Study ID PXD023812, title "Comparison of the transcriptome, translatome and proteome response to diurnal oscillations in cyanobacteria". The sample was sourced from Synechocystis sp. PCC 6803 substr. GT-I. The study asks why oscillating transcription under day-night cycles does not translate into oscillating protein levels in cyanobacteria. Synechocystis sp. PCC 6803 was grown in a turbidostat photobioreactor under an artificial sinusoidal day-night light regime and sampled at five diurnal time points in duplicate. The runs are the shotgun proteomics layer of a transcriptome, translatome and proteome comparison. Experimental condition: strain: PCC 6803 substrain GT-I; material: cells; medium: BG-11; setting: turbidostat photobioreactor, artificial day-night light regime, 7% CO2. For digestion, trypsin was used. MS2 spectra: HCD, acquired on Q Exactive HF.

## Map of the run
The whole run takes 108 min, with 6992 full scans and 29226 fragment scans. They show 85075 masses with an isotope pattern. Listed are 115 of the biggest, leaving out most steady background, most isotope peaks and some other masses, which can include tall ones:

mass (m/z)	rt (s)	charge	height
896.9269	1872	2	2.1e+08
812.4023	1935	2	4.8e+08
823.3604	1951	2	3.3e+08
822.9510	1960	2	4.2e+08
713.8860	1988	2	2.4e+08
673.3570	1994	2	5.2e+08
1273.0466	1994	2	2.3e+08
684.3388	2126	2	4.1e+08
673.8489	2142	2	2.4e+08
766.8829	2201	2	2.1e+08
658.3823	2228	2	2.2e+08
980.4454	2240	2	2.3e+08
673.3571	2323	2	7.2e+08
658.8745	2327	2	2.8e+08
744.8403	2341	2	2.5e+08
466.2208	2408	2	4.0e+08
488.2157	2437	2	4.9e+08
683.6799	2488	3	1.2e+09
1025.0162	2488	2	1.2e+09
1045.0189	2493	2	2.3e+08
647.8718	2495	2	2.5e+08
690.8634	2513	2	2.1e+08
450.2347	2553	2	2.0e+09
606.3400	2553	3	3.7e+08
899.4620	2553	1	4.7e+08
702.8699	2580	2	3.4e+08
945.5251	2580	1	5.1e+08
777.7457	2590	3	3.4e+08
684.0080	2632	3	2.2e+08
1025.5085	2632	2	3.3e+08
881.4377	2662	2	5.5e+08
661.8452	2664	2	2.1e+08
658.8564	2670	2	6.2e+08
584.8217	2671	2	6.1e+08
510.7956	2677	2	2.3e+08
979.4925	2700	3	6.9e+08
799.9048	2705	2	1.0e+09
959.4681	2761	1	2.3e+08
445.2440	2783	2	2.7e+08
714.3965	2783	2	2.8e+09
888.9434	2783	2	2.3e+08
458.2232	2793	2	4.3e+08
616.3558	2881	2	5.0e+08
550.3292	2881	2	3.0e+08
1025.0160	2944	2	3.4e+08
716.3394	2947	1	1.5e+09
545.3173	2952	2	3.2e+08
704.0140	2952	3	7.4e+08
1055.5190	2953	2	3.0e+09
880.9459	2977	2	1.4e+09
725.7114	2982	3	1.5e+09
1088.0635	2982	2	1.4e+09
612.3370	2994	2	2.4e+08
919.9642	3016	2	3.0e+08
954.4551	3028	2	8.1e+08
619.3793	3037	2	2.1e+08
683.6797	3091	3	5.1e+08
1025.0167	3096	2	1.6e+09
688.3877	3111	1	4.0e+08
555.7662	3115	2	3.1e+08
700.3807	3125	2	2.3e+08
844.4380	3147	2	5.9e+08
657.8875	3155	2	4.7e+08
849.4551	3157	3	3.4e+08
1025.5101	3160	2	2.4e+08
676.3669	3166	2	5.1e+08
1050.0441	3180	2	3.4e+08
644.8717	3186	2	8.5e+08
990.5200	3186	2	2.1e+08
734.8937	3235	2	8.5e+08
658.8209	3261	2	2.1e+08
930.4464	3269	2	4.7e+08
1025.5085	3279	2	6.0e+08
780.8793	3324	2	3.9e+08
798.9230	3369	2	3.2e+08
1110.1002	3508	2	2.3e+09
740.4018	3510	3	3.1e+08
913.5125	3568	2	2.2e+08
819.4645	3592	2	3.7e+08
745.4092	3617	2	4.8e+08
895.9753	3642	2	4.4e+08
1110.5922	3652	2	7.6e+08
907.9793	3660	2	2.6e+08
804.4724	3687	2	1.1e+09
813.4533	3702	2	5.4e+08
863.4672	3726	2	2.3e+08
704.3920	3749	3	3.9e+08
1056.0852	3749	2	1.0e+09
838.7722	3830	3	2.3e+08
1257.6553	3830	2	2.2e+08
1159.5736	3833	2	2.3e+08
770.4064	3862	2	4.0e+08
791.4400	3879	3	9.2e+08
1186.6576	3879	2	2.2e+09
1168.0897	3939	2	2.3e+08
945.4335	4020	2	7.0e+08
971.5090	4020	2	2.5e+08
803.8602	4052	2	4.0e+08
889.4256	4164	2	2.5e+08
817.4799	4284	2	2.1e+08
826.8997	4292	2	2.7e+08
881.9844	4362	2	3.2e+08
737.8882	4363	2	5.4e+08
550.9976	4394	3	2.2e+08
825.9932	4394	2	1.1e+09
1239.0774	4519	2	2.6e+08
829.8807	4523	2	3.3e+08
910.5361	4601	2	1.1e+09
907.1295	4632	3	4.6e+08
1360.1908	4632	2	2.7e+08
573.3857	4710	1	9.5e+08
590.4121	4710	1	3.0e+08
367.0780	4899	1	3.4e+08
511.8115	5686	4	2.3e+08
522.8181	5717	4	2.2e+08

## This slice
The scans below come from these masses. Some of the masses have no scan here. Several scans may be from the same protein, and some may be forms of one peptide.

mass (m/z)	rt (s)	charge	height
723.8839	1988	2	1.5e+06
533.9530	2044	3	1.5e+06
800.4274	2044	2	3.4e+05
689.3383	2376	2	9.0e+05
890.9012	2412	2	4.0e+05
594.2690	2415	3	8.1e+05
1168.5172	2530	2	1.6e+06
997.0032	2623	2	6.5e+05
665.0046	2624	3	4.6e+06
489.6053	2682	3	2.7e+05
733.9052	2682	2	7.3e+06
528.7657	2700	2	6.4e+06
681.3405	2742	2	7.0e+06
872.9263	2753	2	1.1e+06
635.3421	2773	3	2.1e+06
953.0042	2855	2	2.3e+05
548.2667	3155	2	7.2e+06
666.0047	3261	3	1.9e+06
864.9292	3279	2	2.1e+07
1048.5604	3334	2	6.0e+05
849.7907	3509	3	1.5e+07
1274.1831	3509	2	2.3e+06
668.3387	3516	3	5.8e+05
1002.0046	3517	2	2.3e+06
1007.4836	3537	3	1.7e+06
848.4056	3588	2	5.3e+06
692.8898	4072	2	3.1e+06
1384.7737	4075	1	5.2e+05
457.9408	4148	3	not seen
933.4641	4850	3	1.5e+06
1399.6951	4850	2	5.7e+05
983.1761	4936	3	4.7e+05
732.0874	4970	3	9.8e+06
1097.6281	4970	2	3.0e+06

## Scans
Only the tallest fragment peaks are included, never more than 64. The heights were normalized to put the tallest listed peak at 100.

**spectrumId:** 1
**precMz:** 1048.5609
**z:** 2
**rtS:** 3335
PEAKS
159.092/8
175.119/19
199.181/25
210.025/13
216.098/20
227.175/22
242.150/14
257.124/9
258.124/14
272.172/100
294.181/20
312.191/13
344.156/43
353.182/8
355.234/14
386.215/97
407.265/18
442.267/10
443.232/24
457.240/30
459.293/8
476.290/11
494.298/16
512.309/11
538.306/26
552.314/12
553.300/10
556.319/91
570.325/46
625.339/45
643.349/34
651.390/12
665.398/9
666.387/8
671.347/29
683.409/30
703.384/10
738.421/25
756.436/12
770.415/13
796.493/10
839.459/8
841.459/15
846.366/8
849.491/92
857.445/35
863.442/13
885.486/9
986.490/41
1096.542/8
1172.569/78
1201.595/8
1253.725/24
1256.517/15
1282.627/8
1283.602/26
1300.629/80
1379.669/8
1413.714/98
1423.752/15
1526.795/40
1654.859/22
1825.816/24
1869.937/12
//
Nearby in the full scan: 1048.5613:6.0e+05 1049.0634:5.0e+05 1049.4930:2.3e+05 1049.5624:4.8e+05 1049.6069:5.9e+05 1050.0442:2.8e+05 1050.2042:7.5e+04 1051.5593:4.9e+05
ID: LISQQIIQWESVDGLPNR (confidence 98%)
From: Slr0941 protein (slr0941, P74307)
Identified fragments:
- y12, 1413.71
- y3, 386.22
- y5, 556.32
- y11, 1300.63
- y10, 1172.57
- b5, 570.33
- internal-SQQ, 344.16
- y9, 986.49
- y13, 1526.80
- y8, 857.45
- b6, 683.41
- internal-ISQQ, 457.24
- y6, 671.35
- y11-NH3, 1283.60
- a2, 199.18
- y14, 1654.86
- b2, 227.18
- internal-SQ, 216.10
- y1, 175.12
- internal-QII, 355.23
- internal-QI, 242.15
- y7, 770.42
- b5-H2O, 552.31
- y16, 1869.94
- b5-NH3, 553.30
- b4, 442.27
- b7, 796.49
- b6-H2O, 665.40
- internal-QQ, 257.12
- y11-H2O, 1282.63
- b6-NH3, 666.39
- Imm-W, 159.09

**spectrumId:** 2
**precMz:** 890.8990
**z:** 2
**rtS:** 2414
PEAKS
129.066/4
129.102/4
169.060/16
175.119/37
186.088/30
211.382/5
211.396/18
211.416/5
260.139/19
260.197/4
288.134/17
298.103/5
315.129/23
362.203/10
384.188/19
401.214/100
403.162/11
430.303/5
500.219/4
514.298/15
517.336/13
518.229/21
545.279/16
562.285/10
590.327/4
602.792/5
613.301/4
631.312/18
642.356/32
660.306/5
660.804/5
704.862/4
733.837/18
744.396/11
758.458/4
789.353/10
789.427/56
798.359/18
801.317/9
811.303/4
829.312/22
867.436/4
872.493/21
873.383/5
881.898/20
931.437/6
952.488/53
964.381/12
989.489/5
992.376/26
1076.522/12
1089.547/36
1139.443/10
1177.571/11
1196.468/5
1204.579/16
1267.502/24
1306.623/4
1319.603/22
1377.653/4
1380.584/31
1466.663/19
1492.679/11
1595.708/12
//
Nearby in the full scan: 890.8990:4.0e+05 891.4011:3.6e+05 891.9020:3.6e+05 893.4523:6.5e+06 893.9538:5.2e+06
ID: GQEFDDHYFGAIPER (confidence 99%)
From: Glutamate--ammonia ligase (glnN, P77970)
Identified fragments:
- y3, 401.21
- y7, 789.43
- y8, 952.49
- y1, 175.12
- y9, 1089.55
- y6, 642.36
- b12, 1380.58
- b2, 186.09
- b8, 992.38
- b11, 1267.50
- b3, 315.13
- y11, 1319.60
- b7, 829.31
- p-H2O++, 881.90
- y3-NH3, 384.19
- y12, 1466.66
- y13++, 798.36
- y12++, 733.84
- b2-NH3, 169.06
- y10, 1204.58
- y9++, 545.28
- y4, 514.30
- y13, 1595.71
- a8, 964.38
- b9, 1139.44
- y13-H2O++, 789.35
- a7, 801.32
- b3-NH3, 298.10
- b10, 1196.47
- y11++ isotope, 660.80
- y11++, 660.31
- y10++, 602.79
- internal-GA, 129.07
- b7-H2O, 811.30
Probable co-eluting peptide: TWDAETSAQEVAESAGK/2 at m/z 890.40, with b2 288.13, y4 362.20, b3 403.16, y6 562.29, y10 989.49, y11 1076.52, y12 1177.57, y14 1377.65, y15 1492.68

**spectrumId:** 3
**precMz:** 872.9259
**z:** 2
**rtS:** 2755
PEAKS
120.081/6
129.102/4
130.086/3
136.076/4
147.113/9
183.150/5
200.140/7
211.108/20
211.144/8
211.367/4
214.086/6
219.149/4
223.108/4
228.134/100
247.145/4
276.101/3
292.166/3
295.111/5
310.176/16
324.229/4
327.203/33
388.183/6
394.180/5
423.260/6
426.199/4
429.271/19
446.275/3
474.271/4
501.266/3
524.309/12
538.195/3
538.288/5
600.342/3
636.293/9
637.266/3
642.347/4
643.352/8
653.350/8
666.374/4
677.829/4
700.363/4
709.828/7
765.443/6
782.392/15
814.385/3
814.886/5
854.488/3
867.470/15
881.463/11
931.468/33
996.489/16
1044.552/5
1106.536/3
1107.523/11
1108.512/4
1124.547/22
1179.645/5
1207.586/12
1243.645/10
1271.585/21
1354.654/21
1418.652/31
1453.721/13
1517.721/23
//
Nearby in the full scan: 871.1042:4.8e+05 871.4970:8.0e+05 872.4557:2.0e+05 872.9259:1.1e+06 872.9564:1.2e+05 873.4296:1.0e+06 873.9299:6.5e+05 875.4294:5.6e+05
ID: VQVFM[Oxidation]QDVEETLYK (confidence 99%)
From: Glutamate--ammonia ligase (glnN, P77970)
Identified fragments:
- b2, 228.13
- b3, 327.20
- y11, 1418.65
- y12, 1517.72
- y9, 1124.55
- y11-CH4SO, 1354.65
- y10, 1271.59
- b2-NH3, 211.11
- y8, 996.49
- y2, 310.18
- y6, 782.39
- y12-CH4SO, 1453.72
- y4, 524.31
- y10-CH4SO, 1207.59
- y9-NH3, 1107.52
- y7, 881.46
- y1, 147.11
- y10++, 636.29
- y5, 653.35
- y11++, 709.83
- a2, 200.14
- y3, 423.26
- Imm-F, 120.08
- internal-VFM[Oxidation], 394.18
- internal-FM[Oxidation], 295.11
- y13-NH3++, 814.89
- internal-VF, 247.15
- internal-VF-CO, 219.15
- b4, 474.27
- y11-CH4SO++, 677.83
- Imm-Y, 136.08
- y1-H2O, 129.10
- y13-H2O++, 814.39
- y1-NH3, 130.09
- internal-M[Oxidation]Q, 276.10
- a4, 446.28
- internal-FM[Oxidation]QD, 538.20
- y2-H2O, 292.17
- y9-H2O, 1106.54

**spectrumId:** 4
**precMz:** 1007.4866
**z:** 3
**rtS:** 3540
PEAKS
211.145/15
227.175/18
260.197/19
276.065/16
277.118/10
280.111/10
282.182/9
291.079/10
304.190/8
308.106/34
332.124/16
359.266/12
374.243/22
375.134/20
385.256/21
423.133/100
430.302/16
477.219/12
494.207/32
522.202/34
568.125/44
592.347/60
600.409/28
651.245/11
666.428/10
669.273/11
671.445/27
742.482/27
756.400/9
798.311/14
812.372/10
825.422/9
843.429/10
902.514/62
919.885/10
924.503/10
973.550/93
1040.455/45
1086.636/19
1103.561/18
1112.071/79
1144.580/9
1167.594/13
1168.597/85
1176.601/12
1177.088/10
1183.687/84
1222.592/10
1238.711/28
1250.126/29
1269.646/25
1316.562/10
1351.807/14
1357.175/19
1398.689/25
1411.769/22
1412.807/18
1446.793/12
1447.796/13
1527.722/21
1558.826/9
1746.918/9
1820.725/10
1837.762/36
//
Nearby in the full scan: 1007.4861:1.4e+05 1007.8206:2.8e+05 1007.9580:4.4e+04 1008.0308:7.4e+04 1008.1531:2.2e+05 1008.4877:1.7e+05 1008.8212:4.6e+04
ID: FC[Carbamidomethyl]DVFEPGNHASTFGGNPLAC[Carbamidomethyl]AAGLAVLK (confidence 99%)
From: Acetylornithine aminotransferase (argD, P73133)
Identified fragments:
- b3, 423.13
- y10, 973.55
- y12, 1183.69
- y23++, 1112.07
- y9, 902.51
- y12++, 592.35
- b17, 1837.76
- b4, 522.20
- b2, 308.11
- a4, 494.21
- y25++, 1250.13
- y6, 600.41
- y8, 742.48
- y7, 671.45
- y15, 1411.77
- internal-C[Carbamidomethyl]DV, 375.13
- y2, 260.20
- y27++, 1357.18
- y11, 1086.64
- y23-NH3++, 1103.56
- internal-C[Carbamidomethyl]D, 276.07
- y4, 430.30
- internal-PL, 211.15
- b6, 798.31
- y24-H2O++, 1167.59
- y3, 359.27
- y24++, 1176.60
- internal-PGNHA, 477.22
- b5, 669.27
- a2, 280.11
- b17-NH3, 1820.73
- internal-FE, 277.12
- y18, 1746.92
- internal-PLA, 282.18
Probable co-eluting peptide: ILFLEETPDLSQQDPIR/2 at m/z 1007.53, with b2 227.18, b3 374.24, y3 385.26, y6 756.40, y7 843.43, y10 1168.60, y11 1269.65, y12 1398.69, y13 1527.72

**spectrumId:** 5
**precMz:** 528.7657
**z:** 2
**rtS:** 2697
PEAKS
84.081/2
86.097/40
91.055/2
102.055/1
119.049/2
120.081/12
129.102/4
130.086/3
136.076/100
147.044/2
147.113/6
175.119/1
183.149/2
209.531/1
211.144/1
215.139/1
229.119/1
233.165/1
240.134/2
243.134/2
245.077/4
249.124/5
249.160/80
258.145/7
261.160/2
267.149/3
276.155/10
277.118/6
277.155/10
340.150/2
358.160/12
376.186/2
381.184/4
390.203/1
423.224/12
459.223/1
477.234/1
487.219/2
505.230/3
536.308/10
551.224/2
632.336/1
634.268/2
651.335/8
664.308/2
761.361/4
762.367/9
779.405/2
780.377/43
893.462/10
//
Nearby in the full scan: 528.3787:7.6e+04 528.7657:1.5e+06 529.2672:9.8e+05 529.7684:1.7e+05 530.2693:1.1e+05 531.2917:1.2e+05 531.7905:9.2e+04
ID: YIEDLFEK (confidence 99%)
From: Glutamate--ammonia ligase (glnN, P77970)
Identified fragments:
- Imm-Y, 136.08
- a2, 249.16
- y6, 780.38
- Imm-L/I, 86.10
- Imm-F, 120.08
- internal-IED, 358.16
- y3, 423.22
- y4, 536.31
- b2, 277.16
- y7, 893.46
- y2, 276.16
- y6-H2O, 762.37
- y5, 651.34
- y2-H2O, 258.15
- y1, 147.11
- internal-FE, 277.12
- internal-FE-CO, 249.12
- y1-H2O, 129.10
- internal-ED, 245.08
- internal-EDLF, 505.23
- y1-NH3, 130.09
- Imm-K-NH3, 84.08
- internal-IED-H2O, 340.15
- internal-IE, 243.13
- internal-DLF, 376.19
- internal-LF, 261.16
- Imm-E, 102.06
- internal-IE-CO, 215.14
- internal-DL, 229.12
- internal-LF-CO, 233.17
- internal-LFE, 390.20

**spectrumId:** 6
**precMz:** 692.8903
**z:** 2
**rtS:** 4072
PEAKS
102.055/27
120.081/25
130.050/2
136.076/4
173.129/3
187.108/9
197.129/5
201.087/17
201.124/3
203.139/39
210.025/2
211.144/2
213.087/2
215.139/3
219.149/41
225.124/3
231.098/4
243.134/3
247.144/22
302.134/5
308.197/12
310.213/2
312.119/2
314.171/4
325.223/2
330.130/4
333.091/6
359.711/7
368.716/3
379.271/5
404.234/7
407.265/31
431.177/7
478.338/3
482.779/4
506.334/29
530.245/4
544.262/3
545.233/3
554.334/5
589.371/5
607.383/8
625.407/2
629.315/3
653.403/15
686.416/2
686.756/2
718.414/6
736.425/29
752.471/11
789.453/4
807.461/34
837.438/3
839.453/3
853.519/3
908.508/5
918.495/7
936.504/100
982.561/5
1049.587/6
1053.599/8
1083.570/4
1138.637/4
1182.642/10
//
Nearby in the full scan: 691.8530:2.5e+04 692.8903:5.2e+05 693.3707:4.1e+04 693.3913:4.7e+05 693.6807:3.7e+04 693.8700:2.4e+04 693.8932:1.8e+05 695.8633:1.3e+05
ID: FVPPLVVTEAEIA (confidence 99%)
From: Acetylornithine aminotransferase (argD, P73133)
Identified fragments:
- a2, 219.15
- y2, 203.14
- internal-VPPL, 407.27
- internal-PPLVV, 506.33
- Imm-E, 102.06
- Imm-F, 120.08
- b2, 247.14
- b6, 653.40
- internal-PPL, 308.20
- b7, 752.47
- b11, 1182.64
- b10, 1053.60
- internal-PPLVVT, 607.38
- internal-TEAE, 431.18
- b5, 554.33
- b9, 982.56
- internal-TEA, 302.13
- y11, 1138.64
- y3-H2O, 314.17
- internal-EAE, 330.13
- b8, 853.52
- a6, 625.41
- internal-PLV, 310.21
- internal-EAE-H2O, 312.12

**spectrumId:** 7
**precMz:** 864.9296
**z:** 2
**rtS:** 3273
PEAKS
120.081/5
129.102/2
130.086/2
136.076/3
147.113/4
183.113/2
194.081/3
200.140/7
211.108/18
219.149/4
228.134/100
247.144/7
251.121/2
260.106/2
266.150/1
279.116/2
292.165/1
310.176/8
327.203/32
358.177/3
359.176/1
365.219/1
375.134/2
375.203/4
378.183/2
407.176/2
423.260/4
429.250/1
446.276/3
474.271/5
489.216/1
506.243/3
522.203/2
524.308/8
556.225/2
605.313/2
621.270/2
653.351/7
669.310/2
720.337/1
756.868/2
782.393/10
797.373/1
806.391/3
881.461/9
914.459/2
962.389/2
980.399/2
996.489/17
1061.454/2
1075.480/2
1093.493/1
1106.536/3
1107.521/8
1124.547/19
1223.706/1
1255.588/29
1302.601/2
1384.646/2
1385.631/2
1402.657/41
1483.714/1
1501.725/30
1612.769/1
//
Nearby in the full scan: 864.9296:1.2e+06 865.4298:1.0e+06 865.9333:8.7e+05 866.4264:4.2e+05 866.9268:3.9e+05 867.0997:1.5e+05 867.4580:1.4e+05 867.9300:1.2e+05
Against scan 3, this peptide measures about 15.99 Da lighter. Recurring here: scan 3's y2, y3, y4, y5, y6, y7, y8 and y9. Moved by the same mass: scan 3's y10 to 1255.59, y11 to 1402.66, y12 to 1501.73.
ID: VQVFMQDVEETLYK (confidence 99%)
From: Glutamate--ammonia ligase (glnN, P77970)
Identified fragments:
- b2, 228.13
- y11, 1402.66
- b3, 327.20
- y12, 1501.73
- y10, 1255.59
- y9, 1124.55
- b2-NH3, 211.11
- y8, 996.49
- y6, 782.39
- y7, 881.46
- y4, 524.31
- y9-NH3, 1107.52
- y2, 310.18
- a2, 200.14
- y5, 653.35
- internal-VF, 247.14
- b4, 474.27
- Imm-F, 120.08
- internal-VF-CO, 219.15
- internal-QVF, 375.20
- y1, 147.11
- y3, 423.26
- internal-QVFM, 506.24
- y9-H2O, 1106.54
- a4, 446.28
- y13-H2O++, 806.39
- Imm-Y, 136.08
- internal-FM-CO, 251.12
- internal-MQ, 260.11
- internal-VFM, 378.18
- internal-MQD, 375.13
- internal-FMQD, 522.20
- y1-H2O, 129.10
- y11-NH3, 1385.63
- y1-NH3, 130.09
- b5, 605.31
- internal-FM, 279.12
- internal-FMQ, 407.18
- y11-H2O, 1384.65
- y13-NH3, 1612.77
- y2-H2O, 292.17
- y12-H2O, 1483.71

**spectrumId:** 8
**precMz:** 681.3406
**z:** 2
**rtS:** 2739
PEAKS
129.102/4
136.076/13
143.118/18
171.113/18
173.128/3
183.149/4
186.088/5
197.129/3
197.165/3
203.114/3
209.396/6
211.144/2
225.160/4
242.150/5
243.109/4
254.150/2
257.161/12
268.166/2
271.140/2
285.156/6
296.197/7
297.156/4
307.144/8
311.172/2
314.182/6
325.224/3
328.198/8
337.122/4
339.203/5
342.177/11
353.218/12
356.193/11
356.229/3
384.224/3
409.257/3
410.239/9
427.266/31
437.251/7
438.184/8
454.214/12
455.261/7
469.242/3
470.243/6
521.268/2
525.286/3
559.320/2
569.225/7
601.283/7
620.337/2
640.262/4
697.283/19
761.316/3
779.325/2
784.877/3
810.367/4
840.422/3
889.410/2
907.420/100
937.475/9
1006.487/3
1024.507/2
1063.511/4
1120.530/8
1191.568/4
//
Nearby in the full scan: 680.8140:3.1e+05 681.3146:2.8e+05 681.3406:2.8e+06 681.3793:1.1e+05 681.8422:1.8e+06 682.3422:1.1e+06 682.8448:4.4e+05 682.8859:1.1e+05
ID: GLAGGVPIGAMMC[Carbamidomethyl]K (confidence 99%)
From: Acetylornithine aminotransferase (argD, P73133)
Identified fragments:
- y8, 907.42
- a6, 427.27
- y6, 697.28
- a2, 143.12
- b2, 171.11
- y8++, 454.21
- b5, 356.19
- y11, 1120.53
- y2, 307.14
- a5, 328.20
- y3, 438.18
- b6, 455.26
- b6-H2O, 437.25
- y4, 569.23
- internal-PIGAMM, 601.28
- internal-AGGV, 285.16
- internal-PIGAM, 470.24
- internal-AGG, 186.09
- internal-PIGA, 339.20
- b3, 242.15
- internal-PI-CO, 183.15
- y10, 1063.51
- y12, 1191.57
- y7, 810.37
- y5, 640.26
- y1-H2O, 129.10
- y9, 1006.49
- internal-VP, 197.13
- internal-GGVP, 311.17
- internal-PI, 211.14
- internal-GVP, 254.15
- internal-PIG, 268.17

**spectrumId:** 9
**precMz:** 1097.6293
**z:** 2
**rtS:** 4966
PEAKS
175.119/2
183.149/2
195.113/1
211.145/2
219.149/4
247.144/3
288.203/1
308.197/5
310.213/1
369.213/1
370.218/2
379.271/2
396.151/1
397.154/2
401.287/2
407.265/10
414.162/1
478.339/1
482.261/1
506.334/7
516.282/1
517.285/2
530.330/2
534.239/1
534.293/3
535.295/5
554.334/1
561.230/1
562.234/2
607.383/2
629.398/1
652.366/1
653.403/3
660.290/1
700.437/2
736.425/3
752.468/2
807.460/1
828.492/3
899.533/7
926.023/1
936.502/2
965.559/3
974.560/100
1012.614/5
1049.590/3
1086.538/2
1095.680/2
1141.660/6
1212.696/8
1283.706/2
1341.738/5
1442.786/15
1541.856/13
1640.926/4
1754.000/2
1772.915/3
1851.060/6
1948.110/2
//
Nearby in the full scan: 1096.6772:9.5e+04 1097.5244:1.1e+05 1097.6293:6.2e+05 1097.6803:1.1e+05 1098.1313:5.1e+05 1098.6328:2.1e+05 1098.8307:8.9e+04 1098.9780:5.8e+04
Against scan 6, this peptide measures about 809.48 Da heavier. Shared peaks include scan 6's b2, b5, b6 and b7. Moved by the same mass: scan 6's y2 to 1012.61 (y9 here), y11 to 1948.11 (y18 here).
ID: FVPPLVVTEAEIAQAVEILR (confidence 99%)
From: Acetylornithine aminotransferase (argD, P73133)
Identified fragments:
- y18++, 974.56
- y13, 1442.79
- y14, 1541.86
- internal-VPPL, 407.27
- y11, 1212.70
- internal-PPLVV, 506.33
- y8, 899.53
- y17, 1851.06
- y10, 1141.66
- internal-PPL, 308.20
- y12, 1341.74
- y9, 1012.61
- y15, 1640.93
- a2, 219.15
- b2, 247.14
- y18-H2O++, 965.56
- b6, 653.40
- y7, 828.49
- y1, 175.12
- y18, 1948.11
- internal-PL-CO, 183.15
- y4, 530.33
- internal-PPLVVT, 607.38
- y6, 700.44
- internal-PL, 211.15
- b7, 752.47
- y16, 1754.00
- y3, 401.29
- y5, 629.40
- y2, 288.20
- internal-PP, 195.11
- b5, 554.33
- internal-PLV, 310.21

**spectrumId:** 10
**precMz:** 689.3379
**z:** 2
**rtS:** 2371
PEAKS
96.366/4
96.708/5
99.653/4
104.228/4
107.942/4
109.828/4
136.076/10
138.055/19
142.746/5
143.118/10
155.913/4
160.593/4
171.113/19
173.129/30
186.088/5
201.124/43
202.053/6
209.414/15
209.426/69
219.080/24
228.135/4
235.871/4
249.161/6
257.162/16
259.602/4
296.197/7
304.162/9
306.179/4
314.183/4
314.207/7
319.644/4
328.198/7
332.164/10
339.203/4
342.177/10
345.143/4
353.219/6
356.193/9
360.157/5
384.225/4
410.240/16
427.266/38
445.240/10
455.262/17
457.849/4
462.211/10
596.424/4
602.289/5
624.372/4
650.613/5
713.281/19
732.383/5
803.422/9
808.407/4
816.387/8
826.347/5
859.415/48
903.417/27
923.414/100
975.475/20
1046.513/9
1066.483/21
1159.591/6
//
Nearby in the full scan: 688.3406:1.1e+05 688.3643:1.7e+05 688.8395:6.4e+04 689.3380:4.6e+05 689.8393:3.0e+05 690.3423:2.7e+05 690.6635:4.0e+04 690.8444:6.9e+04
ID: GLAGGVPIGAMM[Oxidation]C[Carbamidomethyl]K (confidence 45%); or GLAGGVPIGAM[Oxidation]MC[Carbamidomethyl]K (confidence 40%)
The site of the modification is ambiguous.
From: Acetylornithine aminotransferase (argD, P73133)
Identified fragments for the leading candidate:
- y8, 923.41
- y8-CH4SO, 859.42
- a6, 427.27
- y6, 713.28
- b2, 171.11
- b6, 455.26
- y8++, 462.21
- a2, 143.12
- b5, 356.19
- a5, 328.20
- internal-AGG, 186.09
- internal-PIGA, 339.20

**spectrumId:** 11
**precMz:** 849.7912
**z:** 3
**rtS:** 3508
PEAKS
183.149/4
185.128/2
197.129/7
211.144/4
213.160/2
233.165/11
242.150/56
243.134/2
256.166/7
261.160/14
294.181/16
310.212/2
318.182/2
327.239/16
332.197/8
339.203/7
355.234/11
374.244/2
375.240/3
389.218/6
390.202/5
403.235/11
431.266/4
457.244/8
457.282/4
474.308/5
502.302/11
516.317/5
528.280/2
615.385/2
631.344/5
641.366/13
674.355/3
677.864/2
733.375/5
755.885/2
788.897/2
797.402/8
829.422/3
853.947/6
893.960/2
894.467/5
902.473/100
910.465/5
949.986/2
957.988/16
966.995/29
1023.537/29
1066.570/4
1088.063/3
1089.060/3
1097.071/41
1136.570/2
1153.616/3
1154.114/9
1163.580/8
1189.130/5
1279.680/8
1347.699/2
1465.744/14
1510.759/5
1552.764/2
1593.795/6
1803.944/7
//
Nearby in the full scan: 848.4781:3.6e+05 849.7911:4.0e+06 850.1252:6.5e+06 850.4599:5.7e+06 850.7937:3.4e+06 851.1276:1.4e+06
ID: VAAIFLEPLQGEGGVRPGDLAYFK (confidence 99%)
From: Acetylornithine aminotransferase (argD, P73133)
Identified fragments:
- y17++, 902.47
- b3, 242.15
- y20++, 1097.07
- y18++, 967.00
- y19++, 1023.54
- y18-H2O++, 957.99
- a4, 327.24
- y2, 294.18
- internal-IF, 261.16
- y14, 1465.74
- y5, 641.37
- b5, 502.30
- b4, 355.23
- internal-AAIF, 403.24
- internal-IF-CO, 233.17
- y21++ isotope, 1154.11
- y12, 1279.68
- y15++, 797.40
- internal-AIF, 332.20
- y3, 457.24
- y17, 1803.94
- internal-AAI, 256.17
- internal-PLQ, 339.20
- y16++, 853.95
- y15, 1593.80
- y12-H2O++, 631.34
- y8, 910.47
- a5, 474.31
- internal-FLE, 390.20
- y22++, 1189.13
- y14++, 733.38
- internal-PL-CO, 183.15
- internal-PL, 211.14
- y9, 1066.57
- y21++, 1153.62
- y20-H2O++, 1088.06
- y17-NH3++, 893.96
- internal-AI, 185.13
- b6, 615.39
- y4, 528.28
- internal-LE, 243.13
- internal-IFL, 374.24
- y15-NH3++, 788.90

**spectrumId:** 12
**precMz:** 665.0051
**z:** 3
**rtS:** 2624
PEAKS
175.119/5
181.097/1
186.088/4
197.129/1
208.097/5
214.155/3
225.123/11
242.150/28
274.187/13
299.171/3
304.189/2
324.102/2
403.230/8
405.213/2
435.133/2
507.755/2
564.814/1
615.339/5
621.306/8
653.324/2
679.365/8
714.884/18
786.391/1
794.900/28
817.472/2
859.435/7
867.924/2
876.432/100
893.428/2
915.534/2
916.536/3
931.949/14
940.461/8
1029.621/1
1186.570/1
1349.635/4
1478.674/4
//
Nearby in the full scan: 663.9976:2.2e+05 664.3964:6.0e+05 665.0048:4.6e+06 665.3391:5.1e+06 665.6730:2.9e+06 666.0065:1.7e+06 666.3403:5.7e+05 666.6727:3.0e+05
ID: LQYC[Carbamidomethyl]AQTLRPLMDEVR (confidence 99%)
From: Glutamate--ammonia ligase (glnN, P77970)
Identified fragments:
- y14++, 876.43
- b2, 242.15
- y13++, 794.90
- y12++, 714.88
- y15-NH3++, 931.95
- y2, 274.19
- b2-NH3, 225.12
- y11++, 679.37
- y15++, 940.46
- y3, 403.23
- y7, 859.44
- y10++, 615.34
- y1, 175.12
- a2, 214.16
- internal-YC[Carbamidomethyl], 324.10
- y14-NH3++, 867.92
- b3, 405.21
- y13-NH3++, 786.39
- y9++, 564.81

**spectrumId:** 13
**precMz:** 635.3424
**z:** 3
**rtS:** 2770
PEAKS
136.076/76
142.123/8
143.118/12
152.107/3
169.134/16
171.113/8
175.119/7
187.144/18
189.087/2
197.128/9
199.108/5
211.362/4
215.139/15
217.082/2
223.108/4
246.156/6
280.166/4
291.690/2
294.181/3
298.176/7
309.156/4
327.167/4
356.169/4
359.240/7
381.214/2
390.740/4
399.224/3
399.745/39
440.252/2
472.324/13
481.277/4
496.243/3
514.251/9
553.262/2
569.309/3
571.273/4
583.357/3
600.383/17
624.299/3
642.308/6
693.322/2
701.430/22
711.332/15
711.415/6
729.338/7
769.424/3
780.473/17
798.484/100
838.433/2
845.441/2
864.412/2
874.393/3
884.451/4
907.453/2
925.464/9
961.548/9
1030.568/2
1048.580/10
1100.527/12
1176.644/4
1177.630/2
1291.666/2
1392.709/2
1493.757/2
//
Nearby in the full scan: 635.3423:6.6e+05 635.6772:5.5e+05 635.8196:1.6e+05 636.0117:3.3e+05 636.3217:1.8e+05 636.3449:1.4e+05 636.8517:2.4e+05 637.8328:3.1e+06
ID: LTPVTTDGASYPTQLIAR (confidence 99%)
From: Sll0172 protein (sll0172, Q55558)
Identified fragments:
- y7, 798.48
- Imm-Y, 136.08
- y7++, 399.75
- y6, 701.43
- a2, 187.14
- y5, 600.38
- y7-H2O, 780.47
- b2, 215.14
- y4, 472.32
- y9, 1048.58
- b2-H2O, 197.13
- internal-PVTTD, 514.25
- b10-H2O, 925.46
- y8, 961.55
- internal-TPV, 298.18
- y1, 175.12
- y3, 359.24
- y2, 246.16
- internal-TP, 199.11
- internal-PTQ-H2O, 309.16
- internal-PTQ, 327.17
- y11, 1176.64
- y8++, 481.28
- internal-TPV-H2O, 280.17
- y7-H2O++, 390.74
- internal-PVTTDG, 571.27
- internal-TPVT, 399.22
- b3-H2O, 294.18
- y5-NH3, 583.36
- y12, 1291.67
- y14, 1493.76
- internal-PTQL, 440.25
- y13, 1392.71
- y16++, 845.44
- y9-H2O, 1030.57
- internal-TD, 217.08
- internal-TD-CO, 189.09
- b9-H2O, 838.43
Probable co-eluting peptide: AVSEDTVGAFFK/2 at m/z 635.82, with b2 171.11, y5 569.31, y7 769.42, y8 884.45, y10 1100.53

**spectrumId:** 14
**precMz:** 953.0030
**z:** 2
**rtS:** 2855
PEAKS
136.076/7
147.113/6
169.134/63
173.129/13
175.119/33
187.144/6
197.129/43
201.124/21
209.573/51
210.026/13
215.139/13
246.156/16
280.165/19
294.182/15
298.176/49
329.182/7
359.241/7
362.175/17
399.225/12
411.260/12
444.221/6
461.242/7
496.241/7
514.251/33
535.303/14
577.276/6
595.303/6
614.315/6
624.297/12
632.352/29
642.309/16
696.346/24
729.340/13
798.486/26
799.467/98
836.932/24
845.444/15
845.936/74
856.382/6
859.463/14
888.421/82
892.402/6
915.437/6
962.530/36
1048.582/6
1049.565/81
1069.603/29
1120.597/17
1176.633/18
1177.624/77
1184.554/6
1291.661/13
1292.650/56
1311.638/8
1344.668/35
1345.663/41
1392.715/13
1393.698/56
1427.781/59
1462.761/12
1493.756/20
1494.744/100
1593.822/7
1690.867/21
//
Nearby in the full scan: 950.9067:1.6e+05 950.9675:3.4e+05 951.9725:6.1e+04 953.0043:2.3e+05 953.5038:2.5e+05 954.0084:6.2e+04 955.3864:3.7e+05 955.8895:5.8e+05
Against scan 13, this peptide measures about 0.99 Da heavier. Recurring here: that scan's b2, y1, y2 and y3. Moved by the same mass: that scan's y7 to 799.47, y8 to 962.53, y9 to 1049.57, y11 to 1177.62, y12 to 1292.65.
ID: LTPVTTDGASYPTQ[Deamidated]LIAR (confidence 90%)
From: Sll0172 protein (sll0172, Q55558)
Identified fragments:
- y14, 1494.74
- y7, 799.47
- y9, 1049.57
- y11, 1177.62
- y16++, 845.94
- y12, 1292.65
- y13, 1393.70
- internal-TPV, 298.18
- b2-H2O, 197.13
- y8, 962.53
- y1, 175.12
- internal-PVTTD, 514.25
- y16-H2O++, 836.93
- internal-VT, 201.12
- y16, 1690.87
- internal-TPV-H2O, 280.17
- y10, 1120.60
- y2, 246.16
- b3-H2O, 294.18
- b2, 215.14
- internal-VT-CO, 173.13
- b4, 411.26
- internal-TPVT, 399.23
- Imm-Y, 136.08
- y15, 1593.82
- y3, 359.24
- a2, 187.14

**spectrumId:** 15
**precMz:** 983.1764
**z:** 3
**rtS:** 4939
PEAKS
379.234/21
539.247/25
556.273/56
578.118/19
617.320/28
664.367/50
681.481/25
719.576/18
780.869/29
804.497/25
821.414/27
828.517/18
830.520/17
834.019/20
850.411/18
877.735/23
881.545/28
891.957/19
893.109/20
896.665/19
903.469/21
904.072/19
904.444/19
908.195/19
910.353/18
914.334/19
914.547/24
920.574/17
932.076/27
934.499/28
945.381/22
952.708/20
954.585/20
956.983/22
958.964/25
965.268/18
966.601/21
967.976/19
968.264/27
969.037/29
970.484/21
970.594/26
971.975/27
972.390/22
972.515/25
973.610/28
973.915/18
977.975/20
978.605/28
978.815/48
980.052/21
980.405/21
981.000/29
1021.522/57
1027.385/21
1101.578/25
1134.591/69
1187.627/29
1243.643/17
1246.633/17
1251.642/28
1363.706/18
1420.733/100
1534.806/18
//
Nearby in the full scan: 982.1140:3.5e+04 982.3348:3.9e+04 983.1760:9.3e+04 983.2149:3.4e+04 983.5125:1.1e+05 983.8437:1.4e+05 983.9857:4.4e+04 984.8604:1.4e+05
ID: LGANEAPPAIMSVYLGTQLEEVFEQIK (confidence 90%)
From: Glutamate--ammonia ligase (glnN, P77970)
Identified fragments:
- y12, 1420.73
- y8, 1021.52
- b6, 556.27
- y5, 664.37
- y21-H2O++, 1187.63
- b10, 934.50
- b13, 1251.64
- b9, 821.41
- b6-NH3, 539.25
- internal-PPAI, 379.23
- y11, 1363.71

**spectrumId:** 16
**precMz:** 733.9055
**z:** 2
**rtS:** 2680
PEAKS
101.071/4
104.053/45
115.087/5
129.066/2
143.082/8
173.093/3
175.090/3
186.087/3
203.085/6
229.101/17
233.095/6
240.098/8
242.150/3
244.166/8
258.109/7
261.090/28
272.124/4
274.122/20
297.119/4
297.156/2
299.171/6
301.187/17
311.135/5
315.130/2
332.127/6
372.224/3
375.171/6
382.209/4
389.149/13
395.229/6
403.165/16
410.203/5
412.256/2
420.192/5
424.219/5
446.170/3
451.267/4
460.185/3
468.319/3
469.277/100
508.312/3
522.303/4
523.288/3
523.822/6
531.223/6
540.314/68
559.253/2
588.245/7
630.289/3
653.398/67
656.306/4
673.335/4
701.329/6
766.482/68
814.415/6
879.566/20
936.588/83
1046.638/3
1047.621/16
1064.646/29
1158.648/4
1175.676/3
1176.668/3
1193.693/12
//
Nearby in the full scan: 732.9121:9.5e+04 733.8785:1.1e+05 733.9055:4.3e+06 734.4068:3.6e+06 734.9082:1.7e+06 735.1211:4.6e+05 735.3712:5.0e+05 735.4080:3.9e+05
ID: AAMEQGLLLAPAGPK (confidence 99%)
From: Acetylornithine aminotransferase (argD, P73133)
Identified fragments:
- y5, 469.28
- y10, 936.59
- y8, 766.48
- y6, 540.31
- y7, 653.40
- Imm-M, 104.05
- y11, 1064.65
- internal-ME, 261.09
- y9, 879.57
- b3, 274.12
- y3, 301.19
- b4, 403.17
- y11-NH3, 1047.62
- internal-MEQ, 389.15
- y12, 1193.69
- b2, 143.08
- internal-EQ-H2O, 240.10
- y2, 244.17
- internal-EQ, 258.11
- b6, 588.25
- b7, 701.33
- internal-ME-CO, 233.10
- internal-AM, 203.09
- internal-AME, 332.13
- b8, 814.42
- a4, 375.17
- internal-QGL, 299.17
- b5, 531.22
- a2, 115.09
- Imm-Q, 101.07
- a7, 673.34
- internal-EQG-H2O, 297.12
- internal-AM-CO, 175.09
- y4, 372.22
- internal-AMEQ, 460.19
- internal-MEQG, 446.17
- internal-QG, 186.09
- y12-NH3, 1176.67
- y6-NH3, 523.29
- y12-H2O, 1175.68
- internal-APAG, 297.16
- internal-QGLL, 412.26
- internal-EQG, 315.13
- internal-AG, 129.07

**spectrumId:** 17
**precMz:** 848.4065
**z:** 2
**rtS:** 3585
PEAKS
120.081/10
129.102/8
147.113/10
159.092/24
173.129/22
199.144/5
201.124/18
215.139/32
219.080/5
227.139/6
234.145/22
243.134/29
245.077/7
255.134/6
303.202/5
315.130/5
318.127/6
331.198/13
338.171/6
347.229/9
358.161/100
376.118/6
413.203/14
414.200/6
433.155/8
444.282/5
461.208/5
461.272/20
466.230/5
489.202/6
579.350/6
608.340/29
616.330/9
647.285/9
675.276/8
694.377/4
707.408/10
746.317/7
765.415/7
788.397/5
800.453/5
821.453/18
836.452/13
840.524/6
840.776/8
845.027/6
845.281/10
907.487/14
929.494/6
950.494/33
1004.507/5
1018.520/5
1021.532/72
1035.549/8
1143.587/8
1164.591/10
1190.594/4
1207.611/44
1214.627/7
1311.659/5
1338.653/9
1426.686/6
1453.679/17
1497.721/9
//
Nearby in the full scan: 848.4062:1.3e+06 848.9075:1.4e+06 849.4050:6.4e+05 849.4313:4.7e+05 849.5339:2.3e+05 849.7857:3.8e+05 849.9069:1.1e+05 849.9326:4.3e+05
ID: LEDMWAENVFNLSK (confidence 99%)
From: Glutamate--ammonia ligase (glnN, P77970)
Identified fragments:
- b3, 358.16
- y9, 1021.53
- y10, 1207.61
- y8, 950.49
- a2, 215.14
- y5, 608.34
- b2, 243.13
- Imm-W, 159.09
- internal-LS-CO, 173.13
- y2, 234.15
- y4, 461.27
- y7, 821.45
- internal-LS, 201.12
- y12, 1453.68
- Imm-F, 120.08
- y1, 147.11
- y6, 707.41
- y3, 347.23
- y11, 1338.65
- a5, 647.29
- y1-H2O, 129.10
- b5, 675.28
- internal-DMW, 433.16
- internal-ED, 245.08
- b6, 746.32
- internal-EDM, 376.12
- b4, 489.20
- internal-MW, 318.13
- internal-AENV, 414.20
- a4, 461.21
- internal-AEN, 315.13
- y9-NH3, 1004.51
- y10-NH3, 1190.59

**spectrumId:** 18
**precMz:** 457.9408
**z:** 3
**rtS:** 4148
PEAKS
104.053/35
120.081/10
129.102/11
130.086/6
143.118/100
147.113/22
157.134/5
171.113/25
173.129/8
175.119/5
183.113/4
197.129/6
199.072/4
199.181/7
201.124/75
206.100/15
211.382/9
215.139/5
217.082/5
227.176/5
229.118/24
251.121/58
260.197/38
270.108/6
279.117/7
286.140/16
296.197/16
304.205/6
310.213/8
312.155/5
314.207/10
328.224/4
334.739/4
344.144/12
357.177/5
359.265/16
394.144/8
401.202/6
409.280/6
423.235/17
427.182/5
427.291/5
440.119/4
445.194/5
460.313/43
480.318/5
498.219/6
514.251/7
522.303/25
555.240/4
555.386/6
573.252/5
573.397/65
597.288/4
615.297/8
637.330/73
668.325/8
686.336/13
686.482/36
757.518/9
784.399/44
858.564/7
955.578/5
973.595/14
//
ID: GLDLDTAILTVLK (confidence 99%)
From: Glutamate--ammonia ligase (glnN, P77970)
Identified fragments:
- a2, 143.12
- internal-TV, 201.12
- y5, 573.40
- y4, 460.31
- y2, 260.20
- y6, 686.48
- b2, 171.11
- internal-LD, 229.12
- y1, 147.11
- internal-LTV-H2O, 296.20
- b3, 286.14
- y3, 359.27
- y9, 973.60
- b7, 686.34
- internal-DLD, 344.14
- y1-H2O, 129.10
- internal-LTV, 314.21
- y7, 757.52
- b6, 615.30
- internal-ILT-H2O, 310.21
- b7-H2O, 668.33
- internal-TV-CO, 173.13
- internal-IL-CO, 199.18
- y8, 858.56
- b5, 514.25
- y1-NH3, 130.09
- y5-H2O, 555.39
- internal-LT-H2O, 197.13
- internal-LDTA, 401.20
- internal-DT, 217.08
- internal-LT, 215.14
- internal-IL, 227.18
- internal-ILTV, 427.29
- internal-DLDT, 445.19
- y9-H2O, 955.58
- b6-H2O, 597.29
- internal-TV-H2O, 183.11
- internal-DT-H2O, 199.07
- y6-H2O++, 334.74
- internal-ILT, 328.22
Probable co-eluting peptide: MFDVFTR/2 at m/z 458.22, with y1 175.12, b2 279.12, b3 394.14, y3 423.24, y4 522.30, y5 637.33, y6 784.40

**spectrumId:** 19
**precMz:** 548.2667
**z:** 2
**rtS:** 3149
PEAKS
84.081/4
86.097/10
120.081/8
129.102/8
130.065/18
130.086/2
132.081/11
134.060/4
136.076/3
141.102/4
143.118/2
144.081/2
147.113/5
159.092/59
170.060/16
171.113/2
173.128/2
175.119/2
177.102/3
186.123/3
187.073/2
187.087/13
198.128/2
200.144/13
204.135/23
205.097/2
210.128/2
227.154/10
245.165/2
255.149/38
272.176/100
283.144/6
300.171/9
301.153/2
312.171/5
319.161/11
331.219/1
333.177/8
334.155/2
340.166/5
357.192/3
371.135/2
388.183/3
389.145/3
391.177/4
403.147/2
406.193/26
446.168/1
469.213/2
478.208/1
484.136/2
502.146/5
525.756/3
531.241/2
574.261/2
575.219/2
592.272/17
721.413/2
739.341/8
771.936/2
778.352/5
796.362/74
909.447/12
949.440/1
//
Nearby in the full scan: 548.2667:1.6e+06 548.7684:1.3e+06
ID: WIGFWSDGK (confidence 99%)
From: Slr0769 protein (slr0769, Q55604)
Identified fragments:
- a2, 272.18
- y7, 796.36
- Imm-W, 159.09
- y4, 406.19
- y2, 204.14
- y5, 592.27
- y8, 909.45
- y3, 319.16
- Imm-L/I, 86.10
- b2, 300.17
- Imm-F, 120.08
- y6, 739.34
- y1-H2O, 129.10
- y7-H2O, 778.35
- y1, 147.11
- internal-GFW, 391.18
- Imm-K-NH3, 84.08
- y4-H2O, 388.18
- internal-GF-CO, 177.10
- y2-H2O, 186.12
- internal-WSD, 389.15
- b3, 357.19
- y1-NH3, 130.09
- internal-IG, 171.11
- internal-WSD-H2O, 371.14
- internal-IG-CO, 143.12
- y5-H2O, 574.26
- internal-GF, 205.10
- internal-FW, 334.16
- y3-H2O, 301.15
- internal-GFWS, 478.21
- internal-WSDG, 446.17

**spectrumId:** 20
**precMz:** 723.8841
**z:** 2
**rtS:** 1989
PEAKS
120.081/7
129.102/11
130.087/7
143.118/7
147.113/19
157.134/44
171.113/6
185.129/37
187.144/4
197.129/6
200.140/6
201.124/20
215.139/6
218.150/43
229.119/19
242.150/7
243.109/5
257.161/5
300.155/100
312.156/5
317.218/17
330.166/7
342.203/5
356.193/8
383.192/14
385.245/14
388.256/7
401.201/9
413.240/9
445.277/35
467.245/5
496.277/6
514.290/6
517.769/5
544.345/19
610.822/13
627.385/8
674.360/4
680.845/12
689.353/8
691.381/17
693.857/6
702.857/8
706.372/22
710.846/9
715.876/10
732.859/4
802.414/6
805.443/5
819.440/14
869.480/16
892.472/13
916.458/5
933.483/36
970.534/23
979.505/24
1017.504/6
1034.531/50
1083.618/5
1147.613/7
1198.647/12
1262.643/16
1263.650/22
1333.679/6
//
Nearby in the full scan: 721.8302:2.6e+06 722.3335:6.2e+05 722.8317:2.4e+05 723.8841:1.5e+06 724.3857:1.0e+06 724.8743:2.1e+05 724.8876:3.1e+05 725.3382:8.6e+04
ID: IADLTNQM[Oxidation]VGAVAK (confidence 99%)
From: Glutamate--ammonia ligase (glnN, P77970)
Identified fragments:
- b3, 300.16
- y10, 1034.53
- a2, 157.13
- y2, 218.15
- b2, 185.13
- y9, 933.48
- y5, 445.28
- y10-CH4SO, 970.53
- y12 isotope, 1263.65
- y2-NH3, 201.12
- y1, 147.11
- internal-DL, 229.12
- y6, 544.35
- y7, 691.38
- y3, 317.22
- y12, 1262.64
- y9-CH4SO, 869.48
- a4, 385.25
- y8, 819.44
- y12-CH4SO, 1198.65
- y1-H2O, 129.10
- internal-ADLT, 401.20
- b4, 413.24
- y7-CH4SO, 627.39
- y11, 1147.61
- internal-AV-CO, 143.12
- y4, 388.26
- internal-AVA, 242.15
- internal-DLT, 330.17
- y1-NH3, 130.09
- b5, 514.29
- y2-H2O, 200.14
- y8-NH3, 802.41
- b5-H2O, 496.28
- internal-LT, 215.14
- y13, 1333.68
- y10-NH3, 1017.50
- internal-LT-H2O, 197.13
- internal-AV, 171.11
- y10++, 517.77
- y9-NH3, 916.46
- internal-DLT-H2O, 312.16
- y9++, 467.25
- internal-NQ, 243.11
- y11-CH4SO, 1083.62
- y7-NH3, 674.36
- internal-LT-CO, 187.14

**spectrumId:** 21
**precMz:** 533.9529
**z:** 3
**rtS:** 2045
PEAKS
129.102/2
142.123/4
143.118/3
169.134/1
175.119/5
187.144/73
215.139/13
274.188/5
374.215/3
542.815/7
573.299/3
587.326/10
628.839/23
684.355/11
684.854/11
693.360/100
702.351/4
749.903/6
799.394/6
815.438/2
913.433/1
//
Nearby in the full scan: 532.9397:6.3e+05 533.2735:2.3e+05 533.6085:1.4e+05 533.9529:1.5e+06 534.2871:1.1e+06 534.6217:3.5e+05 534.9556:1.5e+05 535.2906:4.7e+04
ID: TIEGDRLLDNVQAR (confidence 99%)
From: Acetylornithine aminotransferase (argD, P73133)
Identified fragments:
- y12++, 693.36
- a2, 187.14
- y11++, 628.84
- b2, 215.14
- y12-NH3++, 684.85
- y5, 587.33
- y9++, 542.82
- y13++, 749.90
- y1, 175.12
- y6, 702.35
- y3, 374.22
- y7, 815.44

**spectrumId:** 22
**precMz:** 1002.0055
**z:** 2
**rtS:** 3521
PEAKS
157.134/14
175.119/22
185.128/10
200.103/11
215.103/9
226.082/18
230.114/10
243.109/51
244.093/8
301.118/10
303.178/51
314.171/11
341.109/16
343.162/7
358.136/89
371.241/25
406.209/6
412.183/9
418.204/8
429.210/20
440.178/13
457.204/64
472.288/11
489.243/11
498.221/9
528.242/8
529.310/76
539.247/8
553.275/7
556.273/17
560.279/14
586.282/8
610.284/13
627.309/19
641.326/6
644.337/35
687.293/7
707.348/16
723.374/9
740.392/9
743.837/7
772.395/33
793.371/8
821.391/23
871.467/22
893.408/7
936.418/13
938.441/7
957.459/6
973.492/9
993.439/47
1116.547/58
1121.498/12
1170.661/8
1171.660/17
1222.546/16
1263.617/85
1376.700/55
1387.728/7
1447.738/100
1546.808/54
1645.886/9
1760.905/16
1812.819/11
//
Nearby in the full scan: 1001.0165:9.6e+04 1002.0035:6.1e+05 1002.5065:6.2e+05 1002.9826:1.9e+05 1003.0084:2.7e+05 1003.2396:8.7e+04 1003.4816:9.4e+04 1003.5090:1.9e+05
ID: NQDVVALFNMVQN[Deamidated]GTPVR (confidence 99%)
From: Slr0769 protein (slr0769, Q55604)
Identified fragments:
- y13, 1447.74
- b3, 358.14
- y11, 1263.62
- y5, 529.31
- b4, 457.20
- y10, 1116.55
- y12, 1376.70
- y14, 1546.81
- b2, 243.11
- y6, 644.34
- y7, 772.40
- y3, 371.24
- y8, 871.47
- y1, 175.12
- a4, 429.21
- b6, 627.31
- b2-NH3, 226.08
- b5, 556.27
- y16, 1760.91
- b3-NH3, 341.11
- internal-AL-CO, 157.13
- b4-NH3, 440.18
- b6-NH3, 610.28
- internal-DVV, 314.17
- y4, 472.29
- internal-AL, 185.13
- y15, 1645.89
- b7-NH3, 723.37
- b7, 740.39
- internal-DV, 215.10
- internal-QD, 244.09
- b5-NH3, 539.25
- internal-QDV, 343.16

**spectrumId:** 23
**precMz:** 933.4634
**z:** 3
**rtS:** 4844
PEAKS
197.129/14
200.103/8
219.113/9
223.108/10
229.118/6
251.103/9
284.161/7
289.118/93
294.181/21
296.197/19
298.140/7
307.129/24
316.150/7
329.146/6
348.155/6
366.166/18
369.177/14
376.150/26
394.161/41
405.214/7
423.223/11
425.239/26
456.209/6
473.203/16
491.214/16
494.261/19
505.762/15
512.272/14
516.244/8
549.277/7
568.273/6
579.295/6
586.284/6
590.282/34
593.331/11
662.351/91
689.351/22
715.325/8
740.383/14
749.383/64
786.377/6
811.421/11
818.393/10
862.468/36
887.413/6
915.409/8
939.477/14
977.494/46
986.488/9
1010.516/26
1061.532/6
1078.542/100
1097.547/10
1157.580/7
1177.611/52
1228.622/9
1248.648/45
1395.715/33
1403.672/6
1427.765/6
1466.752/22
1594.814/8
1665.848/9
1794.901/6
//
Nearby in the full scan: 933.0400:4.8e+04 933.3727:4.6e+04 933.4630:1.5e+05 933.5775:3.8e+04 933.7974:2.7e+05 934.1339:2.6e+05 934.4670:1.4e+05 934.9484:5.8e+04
ID: [Acetyl]-TYSPVVESVEAQAFAVTDLSPAAEFK (confidence 99%)
From: Acetylornithine aminotransferase (argD, P73133)
Identified fragments:
- y10, 1078.54
- b2-H2O, 289.12
- y6, 662.35
- y7, 749.38
- y11, 1177.61
- y9, 977.49
- y12, 1248.65
- b3, 394.16
- y8, 862.47
- b5, 590.28
- y13, 1395.72
- b3-H2O, 376.15
- internal-PVVE, 425.24
- b2, 307.13
- y14, 1466.75
- b6, 689.35
- y2, 294.18
- y4, 494.26
- internal-PVV, 296.20
- a3, 366.17
- b4-H2O, 473.20
- b4, 491.21
- internal-PAAE, 369.18
- internal-PV, 197.13
- internal-PVVES, 512.27
- y3, 423.22
- b7, 818.39
- internal-YS-CO, 223.11
- internal-AF, 219.11
- internal-YS, 251.10
- b9-H2O, 986.49
- y16, 1665.85
- y15, 1594.81
- internal-AQ, 200.10
- internal-PAAEF, 516.24
- internal-VES, 316.15
- y3-H2O, 405.21
- internal-SPV, 284.16
- internal-VES-H2O, 298.14
- b8-H2O, 887.41
- y17, 1794.90
- b13, 1403.67
- internal-VE, 229.12
- internal-EAQ, 329.15
- internal-YSP, 348.16

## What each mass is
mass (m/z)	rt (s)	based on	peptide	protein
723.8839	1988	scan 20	IADLTNQM[Oxidation]VGAVAK	glnN
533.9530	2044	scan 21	TIEGDRLLDNVQAR	argD
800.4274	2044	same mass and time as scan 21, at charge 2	TIEGDRLLDNVQAR	argD
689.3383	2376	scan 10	GLAGGVPIGAMM[Oxidation]C[Carbamidomethyl]K (site uncertain)	argD
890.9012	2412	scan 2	GQEFDDHYFGAIPER	glnN
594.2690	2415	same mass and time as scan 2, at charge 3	GQEFDDHYFGAIPER	glnN
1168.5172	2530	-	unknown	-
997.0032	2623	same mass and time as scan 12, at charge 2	LQYC[Carbamidomethyl]AQTLRPLMDEVR	glnN
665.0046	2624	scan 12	LQYC[Carbamidomethyl]AQTLRPLMDEVR	glnN
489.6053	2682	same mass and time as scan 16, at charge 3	AAMEQGLLLAPAGPK	argD
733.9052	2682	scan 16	AAMEQGLLLAPAGPK	argD
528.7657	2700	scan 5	YIEDLFEK	glnN
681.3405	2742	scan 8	GLAGGVPIGAMMC[Carbamidomethyl]K	argD
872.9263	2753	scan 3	VQVFM[Oxidation]QDVEETLYK	glnN
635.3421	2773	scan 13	LTPVTTDGASYPTQLIAR	Sll0172 protein (Q55558)
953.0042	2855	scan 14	LTPVTTDGASYPTQ[Deamidated]LIAR	Sll0172 protein (Q55558)
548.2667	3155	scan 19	WIGFWSDGK	Slr0769 protein (Q55604)
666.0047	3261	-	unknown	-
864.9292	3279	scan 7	VQVFMQDVEETLYK	glnN
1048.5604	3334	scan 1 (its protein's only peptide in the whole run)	LISQQIIQWESVDGLPNR	Slr0941 protein (P74307) (rests on one peptide)
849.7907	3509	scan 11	VAAIFLEPLQGEGGVRPGDLAYFK	argD
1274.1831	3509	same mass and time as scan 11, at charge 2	VAAIFLEPLQGEGGVRPGDLAYFK	argD
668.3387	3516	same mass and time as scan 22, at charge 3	NQDVVALFNMVQN[Deamidated]GTPVR	Slr0769 protein (Q55604)
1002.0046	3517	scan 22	NQDVVALFNMVQN[Deamidated]GTPVR	Slr0769 protein (Q55604)
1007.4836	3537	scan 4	FC[Carbamidomethyl]DVFEPGNHASTFGGNPLAC[Carbamidomethyl]AAGLAVLK	argD
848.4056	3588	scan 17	LEDMWAENVFNLSK	glnN
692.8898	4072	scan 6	FVPPLVVTEAEIA	argD
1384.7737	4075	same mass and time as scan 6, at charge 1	FVPPLVVTEAEIA	argD
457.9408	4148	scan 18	GLDLDTAILTVLK	glnN
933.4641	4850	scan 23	[Acetyl]-TYSPVVESVEAQAFAVTDLSPAAEFK	argD
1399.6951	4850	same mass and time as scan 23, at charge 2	[Acetyl]-TYSPVVESVEAQAFAVTDLSPAAEFK	argD
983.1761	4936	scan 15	LGANEAPPAIMSVYLGTQLEEVFEQIK	glnN
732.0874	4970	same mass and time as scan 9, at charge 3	FVPPLVVTEAEIAQAVEILR	argD
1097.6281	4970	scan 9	FVPPLVVTEAEIAQAVEILR	argD

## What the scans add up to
- Scans 2, 3, 5, 7, 12, 15, 17, 18 and 20: 8 peptides of Glutamate--ammonia ligase (glnN, P77970). These scans cover residues 28-41, 253-281, 405-431, 514-526, 573-580, 652-665 and 682-697 of its 724 residues.
- Scans 4, 6, 8, 9, 10, 11, 16, 21 and 23: 8 peptides of Acetylornithine aminotransferase (argD, P73133). These scans cover residues 2-27, 212-235, 281-294, 296-338, 385-399 and 403-422 of its 429 residues.
- Scans 19 and 22: 2 peptides of Slr0769 protein (slr0769, Q55604). These scans cover residues 145-153 and 182-199 of its 204 residues.